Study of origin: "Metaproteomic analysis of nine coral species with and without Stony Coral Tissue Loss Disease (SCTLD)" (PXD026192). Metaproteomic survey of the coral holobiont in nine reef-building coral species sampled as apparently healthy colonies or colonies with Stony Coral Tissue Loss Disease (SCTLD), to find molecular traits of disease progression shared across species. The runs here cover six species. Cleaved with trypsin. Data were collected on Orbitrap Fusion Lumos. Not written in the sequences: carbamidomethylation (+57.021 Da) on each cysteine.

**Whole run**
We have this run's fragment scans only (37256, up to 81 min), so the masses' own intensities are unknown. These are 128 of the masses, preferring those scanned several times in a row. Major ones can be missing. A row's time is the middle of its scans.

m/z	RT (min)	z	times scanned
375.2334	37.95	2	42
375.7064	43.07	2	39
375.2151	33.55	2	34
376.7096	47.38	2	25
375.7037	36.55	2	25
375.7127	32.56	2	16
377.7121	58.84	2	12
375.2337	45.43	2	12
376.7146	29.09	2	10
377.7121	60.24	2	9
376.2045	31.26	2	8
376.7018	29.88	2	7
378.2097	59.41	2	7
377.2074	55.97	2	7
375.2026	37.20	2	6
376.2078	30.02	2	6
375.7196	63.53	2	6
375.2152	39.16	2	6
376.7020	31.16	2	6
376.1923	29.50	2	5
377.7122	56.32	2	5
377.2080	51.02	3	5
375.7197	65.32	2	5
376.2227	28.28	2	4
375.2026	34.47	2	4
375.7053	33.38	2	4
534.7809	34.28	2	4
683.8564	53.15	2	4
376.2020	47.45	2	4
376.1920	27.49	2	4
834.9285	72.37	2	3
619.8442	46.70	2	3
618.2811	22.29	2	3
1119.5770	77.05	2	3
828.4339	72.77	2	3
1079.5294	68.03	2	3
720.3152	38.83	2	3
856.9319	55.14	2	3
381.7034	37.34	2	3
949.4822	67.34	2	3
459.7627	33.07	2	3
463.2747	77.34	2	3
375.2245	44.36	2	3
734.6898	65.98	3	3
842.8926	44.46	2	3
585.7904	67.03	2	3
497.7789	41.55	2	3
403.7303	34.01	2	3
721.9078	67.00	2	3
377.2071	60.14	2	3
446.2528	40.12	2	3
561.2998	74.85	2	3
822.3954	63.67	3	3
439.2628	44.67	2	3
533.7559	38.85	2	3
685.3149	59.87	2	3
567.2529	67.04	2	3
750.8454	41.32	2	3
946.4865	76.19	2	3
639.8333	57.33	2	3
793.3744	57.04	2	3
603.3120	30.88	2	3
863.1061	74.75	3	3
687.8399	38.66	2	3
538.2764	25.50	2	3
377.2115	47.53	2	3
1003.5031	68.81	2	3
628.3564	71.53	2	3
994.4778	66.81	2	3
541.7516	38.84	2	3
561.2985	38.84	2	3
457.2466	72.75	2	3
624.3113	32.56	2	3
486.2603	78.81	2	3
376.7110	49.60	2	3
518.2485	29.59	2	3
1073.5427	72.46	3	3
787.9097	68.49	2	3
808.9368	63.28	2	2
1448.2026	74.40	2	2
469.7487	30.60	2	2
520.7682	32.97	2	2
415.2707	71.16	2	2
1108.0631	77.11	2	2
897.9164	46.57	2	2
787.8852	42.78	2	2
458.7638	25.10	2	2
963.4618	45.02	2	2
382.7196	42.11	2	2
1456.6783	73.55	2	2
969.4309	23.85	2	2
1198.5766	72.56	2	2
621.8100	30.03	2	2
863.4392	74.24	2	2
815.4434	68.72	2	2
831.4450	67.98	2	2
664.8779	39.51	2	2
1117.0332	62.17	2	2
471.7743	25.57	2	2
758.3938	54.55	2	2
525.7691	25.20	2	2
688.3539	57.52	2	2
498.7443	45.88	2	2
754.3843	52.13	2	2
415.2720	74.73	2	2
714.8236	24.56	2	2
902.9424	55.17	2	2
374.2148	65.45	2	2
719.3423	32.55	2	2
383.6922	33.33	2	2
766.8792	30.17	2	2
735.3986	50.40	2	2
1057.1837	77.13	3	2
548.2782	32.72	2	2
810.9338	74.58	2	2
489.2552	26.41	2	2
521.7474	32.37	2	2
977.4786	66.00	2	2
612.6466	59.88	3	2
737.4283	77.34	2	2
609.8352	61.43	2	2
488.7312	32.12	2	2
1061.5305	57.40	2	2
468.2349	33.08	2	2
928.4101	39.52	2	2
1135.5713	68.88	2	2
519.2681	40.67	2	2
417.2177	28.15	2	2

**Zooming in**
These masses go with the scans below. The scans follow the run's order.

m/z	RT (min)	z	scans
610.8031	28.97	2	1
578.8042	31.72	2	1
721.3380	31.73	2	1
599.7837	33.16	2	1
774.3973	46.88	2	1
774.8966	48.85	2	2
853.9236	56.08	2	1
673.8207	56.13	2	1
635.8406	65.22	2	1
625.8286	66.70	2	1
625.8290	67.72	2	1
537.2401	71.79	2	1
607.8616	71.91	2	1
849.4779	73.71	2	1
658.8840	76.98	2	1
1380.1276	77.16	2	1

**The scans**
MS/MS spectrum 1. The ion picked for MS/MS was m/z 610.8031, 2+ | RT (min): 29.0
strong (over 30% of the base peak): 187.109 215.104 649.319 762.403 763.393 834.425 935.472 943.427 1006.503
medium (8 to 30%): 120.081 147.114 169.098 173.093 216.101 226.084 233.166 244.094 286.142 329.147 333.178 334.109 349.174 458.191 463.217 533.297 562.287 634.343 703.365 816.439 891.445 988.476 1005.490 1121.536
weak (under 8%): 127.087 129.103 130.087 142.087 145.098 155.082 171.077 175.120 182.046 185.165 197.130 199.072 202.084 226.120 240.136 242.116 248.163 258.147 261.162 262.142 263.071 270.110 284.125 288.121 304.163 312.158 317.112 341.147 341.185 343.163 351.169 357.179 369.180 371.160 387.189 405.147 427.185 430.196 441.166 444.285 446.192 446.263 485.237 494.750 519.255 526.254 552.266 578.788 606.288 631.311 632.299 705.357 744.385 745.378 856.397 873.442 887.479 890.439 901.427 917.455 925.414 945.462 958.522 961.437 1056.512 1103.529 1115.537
Sequences that fit: unknown

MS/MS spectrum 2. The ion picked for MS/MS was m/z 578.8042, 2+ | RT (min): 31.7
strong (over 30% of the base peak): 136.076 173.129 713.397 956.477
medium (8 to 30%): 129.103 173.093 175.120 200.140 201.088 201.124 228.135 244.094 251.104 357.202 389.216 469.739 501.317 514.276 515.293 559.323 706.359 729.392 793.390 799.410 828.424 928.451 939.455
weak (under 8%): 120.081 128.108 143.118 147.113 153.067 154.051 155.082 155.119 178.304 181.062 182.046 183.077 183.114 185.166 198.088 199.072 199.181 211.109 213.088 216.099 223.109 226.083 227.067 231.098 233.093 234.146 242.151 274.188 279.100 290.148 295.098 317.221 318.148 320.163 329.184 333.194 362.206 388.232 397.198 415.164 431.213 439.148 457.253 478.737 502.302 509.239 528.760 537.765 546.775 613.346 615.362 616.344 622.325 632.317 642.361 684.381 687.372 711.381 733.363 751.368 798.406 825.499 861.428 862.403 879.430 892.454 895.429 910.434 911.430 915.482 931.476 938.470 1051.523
Sequences that fit:
1. TVQDPDLNVR (0.99)
Peak identities: [(175.120, "y1 +R"), (274.188, "y2 +V"), (388.232, "y3 +N"), (501.317, "y4 +L"), (616.344, "y5 +D"), (713.397, "y6 +P"), (357.202, "y6^2+"), (828.424, "y7 +D"), (956.477, "y8 +Q"), (201.124, "b2 +TV"), (329.184, "b3 +Q"), (938.470, "y8-H2O"), (939.455, "y8-NH3"), (469.739, "y8-H2O^2+"), (183.114, "b2-H2O"), (751.368, "b7-H2O"), (173.129, "a2"), (200.140, "internal VQ-CO"), (213.088, "internal DP"), (216.099, "internal QD-CO"), (228.135, "internal VQ"), (244.094, "internal QD")]

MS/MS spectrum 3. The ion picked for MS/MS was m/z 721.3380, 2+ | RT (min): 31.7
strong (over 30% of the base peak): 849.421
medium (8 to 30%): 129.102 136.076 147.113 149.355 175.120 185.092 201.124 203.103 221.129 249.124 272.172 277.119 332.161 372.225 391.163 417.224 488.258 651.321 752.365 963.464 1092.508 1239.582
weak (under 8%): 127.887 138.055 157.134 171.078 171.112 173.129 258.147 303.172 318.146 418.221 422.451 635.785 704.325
Sequences that fit:
1. TTFENPTYAGGRQ (0.90)
Peak identities: [(417.224, "y4"), (488.258, "y5 +A"), (651.321, "y6 +Y"), (752.365, "y7 +T"), (849.421, "y8 +P"), (963.464, "y9 +N"), (1092.508, "y10 +E"), (1239.582, "y11 +F"), (203.103, "b2 +TT"), (185.092, "b2-H2O"), (332.161, "b3-H2O"), (221.129, "internal TF-CO"), (249.124, "internal TF"), (277.119, "internal FE"), (391.163, "internal FEN"), (136.076, "immonium Y")]

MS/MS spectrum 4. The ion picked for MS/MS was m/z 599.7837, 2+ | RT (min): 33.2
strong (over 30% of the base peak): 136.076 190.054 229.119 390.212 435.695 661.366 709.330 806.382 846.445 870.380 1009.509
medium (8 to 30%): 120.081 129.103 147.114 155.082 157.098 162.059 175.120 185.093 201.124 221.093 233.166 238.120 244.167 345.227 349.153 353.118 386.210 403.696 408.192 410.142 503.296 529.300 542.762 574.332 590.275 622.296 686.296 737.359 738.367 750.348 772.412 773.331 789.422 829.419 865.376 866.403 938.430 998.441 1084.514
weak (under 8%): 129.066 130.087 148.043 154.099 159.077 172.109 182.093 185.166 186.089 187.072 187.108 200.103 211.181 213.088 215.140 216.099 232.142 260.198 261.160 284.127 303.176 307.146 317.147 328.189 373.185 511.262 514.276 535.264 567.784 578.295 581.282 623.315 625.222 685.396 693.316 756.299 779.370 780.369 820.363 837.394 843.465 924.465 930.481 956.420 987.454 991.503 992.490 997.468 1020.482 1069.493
Sequences that fit:
1. (ac)-M(ox)YGQSALSQR (0.99)
Peak identities: [(175.120, "y1 +R"), (303.176, "y2 +Q"), (390.212, "y3 +S"), (503.296, "y4 +L"), (574.332, "y5 +A"), (661.366, "y6 +S"), (789.422, "y7 +Q"), (846.445, "y8 +G"), (1009.509, "y9 +Y"), (190.054, "b1 +(ac)-M(ox)"), (353.118, "b2 +Y"), (410.142, "b3 +G"), (373.185, "y3-NH3"), (386.210, "y7-H2O^2+"), (829.419, "y8-NH3"), (991.503, "y9-H2O"), (992.490, "y9-NH3"), (162.059, "a1"), (567.784, "precursor-CH4SO^2+"), (159.077, "internal SA"), (186.089, "internal GQ"), (201.124, "internal LS"), (216.099, "internal QS"), (221.093, "internal YG"), (349.153, "internal YGQ"), (136.076, "immonium Y")]

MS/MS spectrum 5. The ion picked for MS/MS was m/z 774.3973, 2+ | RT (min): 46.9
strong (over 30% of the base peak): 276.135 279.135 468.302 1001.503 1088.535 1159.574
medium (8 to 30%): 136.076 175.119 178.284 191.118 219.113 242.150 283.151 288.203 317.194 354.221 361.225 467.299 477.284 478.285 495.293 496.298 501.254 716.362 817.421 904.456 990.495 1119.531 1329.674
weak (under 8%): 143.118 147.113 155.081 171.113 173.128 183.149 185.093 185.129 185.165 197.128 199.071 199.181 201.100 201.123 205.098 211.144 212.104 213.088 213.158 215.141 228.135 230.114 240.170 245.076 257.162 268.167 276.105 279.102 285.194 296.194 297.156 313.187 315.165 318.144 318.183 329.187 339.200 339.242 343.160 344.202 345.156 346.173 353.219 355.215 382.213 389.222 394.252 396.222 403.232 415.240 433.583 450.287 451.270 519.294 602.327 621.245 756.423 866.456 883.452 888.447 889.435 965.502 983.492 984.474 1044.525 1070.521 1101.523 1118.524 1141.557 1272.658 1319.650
Sequences that fit:
1. AFGLASPSTNGLDAAR (0.99)
Peak identities: [(175.119, "y1 +R"), (317.194, "y3 +AA"), (602.327, "y6 +GLD"), (817.421, "y8 +TN"), (904.456, "y9 +S"), (1001.503, "y10 +P"), (501.254, "y10^2+"), (1088.535, "y11 +S"), (1159.574, "y12 +A"), (1272.658, "y13 +L"), (1329.674, "y14 +G"), (219.113, "b2 +AF"), (276.135, "b3 +G"), (389.222, "b4 +L"), (983.492, "y10-H2O"), (984.474, "y10-NH3"), (1070.521, "y11-H2O"), (1141.557, "y12-H2O"), (191.118, "a2"), (361.225, "a4"), (143.118, "internal GL-CO"), (171.113, "internal GL"), (185.093, "internal SP"), (185.129, "internal LA"), (205.098, "internal FG"), (242.150, "internal GLA"), (318.183, "internal FGL"), (343.160, "internal ASPS")]

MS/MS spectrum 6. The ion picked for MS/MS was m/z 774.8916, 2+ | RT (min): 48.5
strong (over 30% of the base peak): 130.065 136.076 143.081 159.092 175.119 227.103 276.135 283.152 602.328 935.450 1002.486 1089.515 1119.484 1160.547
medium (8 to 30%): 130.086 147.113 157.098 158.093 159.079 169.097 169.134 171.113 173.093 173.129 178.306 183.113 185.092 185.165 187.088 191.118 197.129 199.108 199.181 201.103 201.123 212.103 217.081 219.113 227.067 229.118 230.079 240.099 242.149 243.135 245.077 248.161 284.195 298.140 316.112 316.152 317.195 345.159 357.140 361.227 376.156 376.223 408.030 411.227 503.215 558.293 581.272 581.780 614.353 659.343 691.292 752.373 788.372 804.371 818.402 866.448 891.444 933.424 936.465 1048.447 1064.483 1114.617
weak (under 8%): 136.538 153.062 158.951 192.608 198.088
Relative to scan 5, the neutral mass is about 0.99 Da heavier. Shared peaks include scan 5's b2, b3, y1, y3 and y6. Moved by the same mass: that scan's y8 to 818.402, y10 to 1002.486, y11 to 1089.515, y12 to 1160.547.
Sequences that fit:
1. AFGLASPSTN(deam)GLDAAR (0.98)
Peak identities: [(175.119, "y1 +R"), (317.195, "y3 +AA"), (602.328, "y6 +GLD"), (818.402, "y8 +TN(deam)"), (1002.486, "y10 +PS"), (1089.515, "y11 +S"), (1160.547, "y12 +A"), (219.113, "b2 +AF"), (276.135, "b3 +G"), (158.093, "y1-NH3"), (201.103, "b2-H2O"), (191.118, "a2"), (242.149, "internal GLA")]

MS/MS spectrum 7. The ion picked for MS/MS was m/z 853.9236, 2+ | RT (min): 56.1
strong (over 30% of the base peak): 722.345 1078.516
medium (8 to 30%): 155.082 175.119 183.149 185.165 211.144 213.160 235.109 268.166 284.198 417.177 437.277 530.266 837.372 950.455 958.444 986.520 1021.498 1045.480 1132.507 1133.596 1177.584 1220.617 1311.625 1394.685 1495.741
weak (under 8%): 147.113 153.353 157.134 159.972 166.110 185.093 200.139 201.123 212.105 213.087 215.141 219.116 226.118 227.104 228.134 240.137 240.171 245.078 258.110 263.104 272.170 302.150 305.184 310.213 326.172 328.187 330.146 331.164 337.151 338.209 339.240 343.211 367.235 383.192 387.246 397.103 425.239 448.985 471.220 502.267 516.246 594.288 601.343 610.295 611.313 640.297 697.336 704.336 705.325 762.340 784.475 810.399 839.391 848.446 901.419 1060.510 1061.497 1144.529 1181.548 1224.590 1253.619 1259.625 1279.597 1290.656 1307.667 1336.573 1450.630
Sequences that fit:
1. DFGPLVGAIDQGTSSSR (0.99)
Peak identities: [(175.119, "y1 +R"), (594.288, "y6"), (722.345, "y7 +Q"), (837.372, "y8 +D"), (950.455, "y9 +I"), (1021.498, "y10 +A"), (1078.516, "y11 +G"), (1177.584, "y12 +V"), (1290.656, "y13 +L"), (263.104, "b2 +DF"), (417.177, "b4 +GP"), (530.266, "b5 +L"), (704.336, "y7-H2O"), (705.325, "y7-NH3"), (1060.510, "y11-H2O"), (1061.497, "y11-NH3"), (611.313, "b6-H2O"), (1253.619, "b13-H2O"), (235.109, "a2"), (502.267, "a5"), (228.134, "internal VGA"), (268.166, "internal GPL"), (302.150, "internal FGP"), (310.213, "internal PLV"), (367.235, "internal GPLV")]

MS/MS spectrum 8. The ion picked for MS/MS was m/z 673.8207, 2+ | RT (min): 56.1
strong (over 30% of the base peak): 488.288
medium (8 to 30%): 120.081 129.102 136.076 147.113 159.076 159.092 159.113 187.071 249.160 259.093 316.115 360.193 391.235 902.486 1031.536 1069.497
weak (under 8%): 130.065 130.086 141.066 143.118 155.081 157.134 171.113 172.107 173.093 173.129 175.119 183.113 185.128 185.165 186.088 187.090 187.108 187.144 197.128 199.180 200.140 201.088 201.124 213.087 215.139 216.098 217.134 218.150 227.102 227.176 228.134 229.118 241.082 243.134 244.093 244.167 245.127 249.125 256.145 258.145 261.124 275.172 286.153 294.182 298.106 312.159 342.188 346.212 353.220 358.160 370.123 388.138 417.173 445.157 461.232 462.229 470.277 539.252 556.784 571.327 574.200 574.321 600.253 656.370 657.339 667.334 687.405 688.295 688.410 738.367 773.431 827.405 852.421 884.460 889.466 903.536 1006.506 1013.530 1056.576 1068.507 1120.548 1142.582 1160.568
Sequences that fit:
1. Q(deam)GEEEDAEVIVK (0.65)
Peak identities: [(147.113, "y1 +K"), (773.431, "y7"), (902.486, "y8 +E"), (1031.536, "y9 +E"), (1160.568, "y10 +E"), (187.071, "b2 +Q(deam)G"), (316.115, "b3 +E"), (445.157, "b4 +E"), (574.200, "b5 +E"), (129.102, "y1-H2O"), (130.086, "y1-NH3"), (1013.530, "y9-H2O"), (298.106, "b3-H2O"), (159.076, "a2"), (370.123, "internal EEE-H2O"), (388.138, "internal EEE")]

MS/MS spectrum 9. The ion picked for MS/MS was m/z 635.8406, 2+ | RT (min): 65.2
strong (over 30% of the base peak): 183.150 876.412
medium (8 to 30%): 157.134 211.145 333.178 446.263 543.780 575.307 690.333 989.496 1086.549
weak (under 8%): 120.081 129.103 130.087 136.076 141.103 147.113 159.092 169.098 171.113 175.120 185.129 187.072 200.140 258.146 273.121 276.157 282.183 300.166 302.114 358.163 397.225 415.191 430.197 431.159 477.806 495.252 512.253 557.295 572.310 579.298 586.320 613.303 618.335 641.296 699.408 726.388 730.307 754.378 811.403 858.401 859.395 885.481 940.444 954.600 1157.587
Sequences that fit:
1. LAPIWDELGEK (0.99)
Peak identities: [(147.113, "y1 +K"), (276.157, "y2 +E"), (333.178, "y3 +G"), (446.263, "y4 +L"), (575.307, "y5 +E"), (690.333, "y6 +D"), (876.412, "y7 +W"), (989.496, "y8 +I"), (495.252, "y8^2+"), (1086.549, "y9 +P"), (543.780, "y9^2+"), (1157.587, "y10 +A"), (579.298, "y10^2+"), (185.129, "b2 +LA"), (282.183, "b3 +P"), (129.103, "y1-H2O"), (130.087, "y1-NH3"), (258.146, "y2-H2O"), (557.295, "y5-H2O"), (858.401, "y7-H2O"), (430.197, "y7-NH3^2+"), (157.134, "a2"), (141.103, "internal AP-CO"), (169.098, "internal AP"), (171.113, "internal LG"), (183.150, "internal PI-CO"), (187.072, "internal GE"), (211.145, "internal PI"), (302.114, "internal WD"), (358.163, "internal DEL"), (397.225, "internal PIW"), (431.159, "internal WDE"), (512.253, "internal PIWD"), (641.296, "internal PIWDE"), (754.378, "internal PIWDEL"), (159.092, "immonium W")]

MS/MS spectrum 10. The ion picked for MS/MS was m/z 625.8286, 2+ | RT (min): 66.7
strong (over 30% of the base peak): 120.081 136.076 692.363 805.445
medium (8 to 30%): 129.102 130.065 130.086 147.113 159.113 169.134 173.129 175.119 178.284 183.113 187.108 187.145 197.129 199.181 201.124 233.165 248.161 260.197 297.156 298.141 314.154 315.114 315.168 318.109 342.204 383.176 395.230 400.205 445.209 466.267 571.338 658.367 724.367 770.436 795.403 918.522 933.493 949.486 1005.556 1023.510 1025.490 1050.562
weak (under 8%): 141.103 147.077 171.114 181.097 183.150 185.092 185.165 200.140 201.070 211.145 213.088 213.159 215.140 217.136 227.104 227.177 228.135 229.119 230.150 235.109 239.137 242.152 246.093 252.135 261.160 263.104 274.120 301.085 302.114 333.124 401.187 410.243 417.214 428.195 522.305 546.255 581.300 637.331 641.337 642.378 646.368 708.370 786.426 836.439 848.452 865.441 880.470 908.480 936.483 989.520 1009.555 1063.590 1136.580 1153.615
Sequences that fit:
1. GGMSLLPEAFTK (0.99)
Peak identities: [(147.113, "y1 +K"), (248.161, "y2 +T"), (395.230, "y3 +F"), (466.267, "y4 +A"), (692.363, "y6 +PE"), (805.445, "y7 +L"), (918.522, "y8 +L"), (1005.556, "y9 +S"), (246.093, "b3 +GGM"), (333.124, "b4 +S"), (129.102, "y1-H2O"), (130.086, "y1-NH3"), (230.150, "y2-H2O"), (315.114, "b4-H2O"), (428.195, "b5-H2O"), (298.141, "internal PEA"), (445.209, "internal PEAF"), (546.255, "internal PEAFT"), (120.081, "immonium F")]

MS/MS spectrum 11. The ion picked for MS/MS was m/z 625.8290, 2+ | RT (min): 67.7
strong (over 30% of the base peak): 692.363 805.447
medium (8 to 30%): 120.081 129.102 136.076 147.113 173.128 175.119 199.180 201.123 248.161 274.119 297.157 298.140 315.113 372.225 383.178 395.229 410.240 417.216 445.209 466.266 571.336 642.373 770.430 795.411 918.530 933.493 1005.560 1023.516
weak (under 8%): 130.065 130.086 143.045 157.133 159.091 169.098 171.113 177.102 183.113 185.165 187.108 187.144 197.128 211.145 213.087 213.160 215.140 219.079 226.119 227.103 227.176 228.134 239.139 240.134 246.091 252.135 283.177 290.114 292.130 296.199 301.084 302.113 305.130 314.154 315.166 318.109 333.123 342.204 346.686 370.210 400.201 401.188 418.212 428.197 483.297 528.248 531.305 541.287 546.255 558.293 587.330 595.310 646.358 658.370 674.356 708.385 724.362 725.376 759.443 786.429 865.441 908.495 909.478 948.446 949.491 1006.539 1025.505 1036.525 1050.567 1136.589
The same precursor as scan 10. Shared peaks include scan 10's y1, y2, y3, y4, y6, y7, y8 and y9.
Sequences that fit:
1. GGMSLLPEAFTK (0.99)
Peak identities: [(147.113, "y1 +K"), (248.161, "y2 +T"), (395.229, "y3 +F"), (466.266, "y4 +A"), (595.310, "y5 +E"), (692.363, "y6 +P"), (346.686, "y6^2+"), (805.447, "y7 +L"), (918.530, "y8 +L"), (1005.560, "y9 +S"), (246.091, "b3 +GGM"), (333.123, "b4 +S"), (129.102, "y1-H2O"), (130.086, "y1-NH3"), (674.356, "y6-H2O"), (315.113, "b4-H2O"), (428.197, "b5-H2O"), (305.130, "a4"), (298.140, "internal PEA"), (445.209, "internal PEAF"), (546.255, "internal PEAFT"), (120.081, "immonium F")]

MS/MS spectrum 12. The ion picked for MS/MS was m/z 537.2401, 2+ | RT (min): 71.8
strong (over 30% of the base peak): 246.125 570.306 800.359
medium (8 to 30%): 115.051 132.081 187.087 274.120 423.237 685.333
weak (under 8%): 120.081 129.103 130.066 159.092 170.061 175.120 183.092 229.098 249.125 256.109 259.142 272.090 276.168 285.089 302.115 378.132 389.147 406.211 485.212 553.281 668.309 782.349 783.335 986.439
Sequences that fit:
1. SWDDFFTR (0.99)
Peak identities: [(175.120, "y1 +R"), (276.168, "y2 +T"), (423.237, "y3 +F"), (570.306, "y4 +F"), (685.333, "y5 +D"), (800.359, "y6 +D"), (986.439, "y7 +W"), (274.120, "b2 +SW"), (389.147, "b3 +D"), (259.142, "y2-NH3"), (406.211, "y3-NH3"), (553.281, "y4-NH3"), (668.309, "y5-NH3"), (782.349, "y6-H2O"), (783.335, "y6-NH3"), (485.212, "y7-NH3^2+"), (256.109, "b2-H2O"), (246.125, "a2"), (249.125, "internal FT"), (302.115, "internal WD"), (378.132, "internal DDF"), (120.081, "immonium F"), (159.092, "immonium W")]

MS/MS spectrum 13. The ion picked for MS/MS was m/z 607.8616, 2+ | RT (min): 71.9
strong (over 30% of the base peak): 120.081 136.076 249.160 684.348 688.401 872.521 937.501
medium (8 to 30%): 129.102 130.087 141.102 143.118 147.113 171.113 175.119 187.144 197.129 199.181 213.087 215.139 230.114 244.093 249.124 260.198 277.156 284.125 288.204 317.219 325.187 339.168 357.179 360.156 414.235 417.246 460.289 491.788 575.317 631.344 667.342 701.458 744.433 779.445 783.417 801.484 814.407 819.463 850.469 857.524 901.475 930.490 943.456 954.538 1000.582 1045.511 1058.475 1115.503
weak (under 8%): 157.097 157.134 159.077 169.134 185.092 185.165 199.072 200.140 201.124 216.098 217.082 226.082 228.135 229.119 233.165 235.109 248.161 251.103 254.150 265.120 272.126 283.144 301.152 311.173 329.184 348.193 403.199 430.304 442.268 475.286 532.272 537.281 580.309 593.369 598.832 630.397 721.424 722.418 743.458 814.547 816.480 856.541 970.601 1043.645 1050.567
Sequences that fit:
1. LTQAILDALTR (0.99)
Peak identities: [(175.119, "y1 +R"), (460.289, "y4 +ALT"), (575.317, "y5 +D"), (688.401, "y6 +L"), (801.484, "y7 +I"), (872.521, "y8 +A"), (1000.582, "y9 +Q"), (215.139, "b2 +LT"), (414.235, "b4 +QA"), (491.788, "y9-H2O^2+"), (197.129, "b2-H2O"), (325.187, "b3-H2O"), (187.144, "a2")]

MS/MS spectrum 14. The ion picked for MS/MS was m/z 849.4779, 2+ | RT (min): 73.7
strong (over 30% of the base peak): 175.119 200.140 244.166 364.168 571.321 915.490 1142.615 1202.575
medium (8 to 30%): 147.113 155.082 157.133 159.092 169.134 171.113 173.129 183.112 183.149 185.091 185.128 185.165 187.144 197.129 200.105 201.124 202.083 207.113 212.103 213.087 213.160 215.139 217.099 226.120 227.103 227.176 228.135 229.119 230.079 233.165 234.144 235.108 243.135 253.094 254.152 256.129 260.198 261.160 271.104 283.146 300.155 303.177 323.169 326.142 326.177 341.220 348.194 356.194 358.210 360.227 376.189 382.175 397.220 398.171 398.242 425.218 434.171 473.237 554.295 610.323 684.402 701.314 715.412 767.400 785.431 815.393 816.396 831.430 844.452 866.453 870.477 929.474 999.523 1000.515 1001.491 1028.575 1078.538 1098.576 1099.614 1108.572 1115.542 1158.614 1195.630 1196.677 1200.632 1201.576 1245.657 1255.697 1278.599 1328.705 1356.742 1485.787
Sequences that fit:
1. VLETINLAEGLIEQR (0.99)
Peak identities: [(175.119, "y1 +R"), (303.177, "y2 +Q"), (715.412, "y6"), (844.452, "y7 +E"), (915.490, "y8 +A"), (1028.575, "y9 +L"), (1142.615, "y10 +N"), (1255.697, "y11 +I"), (1356.742, "y12 +T"), (1485.787, "y13 +E"), (213.160, "b2 +VL"), (185.165, "a2")]

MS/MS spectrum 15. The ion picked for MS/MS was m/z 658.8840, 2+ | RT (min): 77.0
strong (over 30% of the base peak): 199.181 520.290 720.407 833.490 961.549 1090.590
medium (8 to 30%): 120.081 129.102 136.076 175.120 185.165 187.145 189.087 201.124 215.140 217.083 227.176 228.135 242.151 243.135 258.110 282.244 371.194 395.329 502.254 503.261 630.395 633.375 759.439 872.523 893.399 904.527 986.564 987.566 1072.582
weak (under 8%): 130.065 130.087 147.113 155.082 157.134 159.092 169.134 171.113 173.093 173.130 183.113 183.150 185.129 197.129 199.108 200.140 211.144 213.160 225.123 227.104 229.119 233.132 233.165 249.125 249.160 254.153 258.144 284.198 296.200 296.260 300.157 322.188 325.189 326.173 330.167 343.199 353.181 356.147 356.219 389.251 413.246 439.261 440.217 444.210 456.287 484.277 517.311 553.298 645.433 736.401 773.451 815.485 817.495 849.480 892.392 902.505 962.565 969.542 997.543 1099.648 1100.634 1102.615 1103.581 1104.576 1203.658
Sequences that fit:
1. LIEGALSIPTFR (0.99)
Peak identities: [(175.120, "y1 +R"), (322.188, "y2 +F"), (520.290, "y4 +PT"), (633.375, "y5 +I"), (720.407, "y6 +S"), (833.490, "y7 +L"), (904.527, "y8 +A"), (961.549, "y9 +G"), (1090.590, "y10 +E"), (227.176, "b2 +LI"), (356.219, "b3 +E"), (484.277, "b5 +GA"), (503.261, "y4-NH3"), (815.485, "y7-H2O"), (1072.582, "y10-H2O"), (199.181, "a2"), (157.134, "internal AL-CO"), (171.113, "internal PT-CO"), (173.130, "internal LS-CO"), (183.113, "internal LS-H2O"), (183.150, "internal IP-CO"), (185.129, "internal AL"), (199.108, "internal PT"), (201.124, "internal LS"), (211.144, "internal IP"), (215.140, "internal IE-CO"), (225.123, "internal IE-H2O"), (242.151, "internal GAL"), (243.135, "internal IE"), (249.125, "internal TF"), (258.110, "internal EGA"), (300.157, "internal IEG"), (371.194, "internal IEGA"), (120.081, "immonium F")]

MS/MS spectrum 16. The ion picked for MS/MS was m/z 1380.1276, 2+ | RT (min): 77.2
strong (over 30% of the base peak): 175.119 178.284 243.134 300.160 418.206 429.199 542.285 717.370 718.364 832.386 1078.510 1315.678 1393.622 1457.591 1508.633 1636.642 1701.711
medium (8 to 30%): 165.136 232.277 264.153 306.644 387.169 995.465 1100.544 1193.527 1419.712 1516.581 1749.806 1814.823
Sequences that fit:
1. DALQ(deam)LQQFIQDSEDMYDWLNER as its M+1 isotope (0.90)
Peak identities: [(175.119, "y1 +R"), (418.206, "y3 +NE"), (717.370, "y5 +WL"), (832.386, "y6 +D"), (995.465, "y7 +Y"), (1457.591, "y11"), (300.160, "b3 +DAL"), (429.199, "b4 +Q(deam)"), (542.285, "b5 +L"), (243.134, "internal LQ(deam)")]

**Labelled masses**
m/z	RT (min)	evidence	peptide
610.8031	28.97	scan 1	no label
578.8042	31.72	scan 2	TVQDPDLNVR
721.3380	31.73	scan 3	TTFENPTYAGGRQ
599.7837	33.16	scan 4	(ac)-M(ox)YGQSALSQR
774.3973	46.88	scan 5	AFGLASPSTNGLDAAR
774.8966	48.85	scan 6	AFGLASPSTN(deam)GLDAAR
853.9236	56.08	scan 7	DFGPLVGAIDQGTSSSR
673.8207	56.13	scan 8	Q(deam)GEEEDAEVIVK (uncertain)
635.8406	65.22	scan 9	LAPIWDELGEK
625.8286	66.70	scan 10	GGMSLLPEAFTK
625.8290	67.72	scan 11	GGMSLLPEAFTK
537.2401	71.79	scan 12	SWDDFFTR
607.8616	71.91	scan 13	LTQAILDALTR
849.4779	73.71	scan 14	VLETINLAEGLIEQR
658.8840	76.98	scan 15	LIEGALSIPTFR
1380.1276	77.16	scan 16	DALQ(deam)LQQFIQDSEDMYDWLNER as its M+1 isotope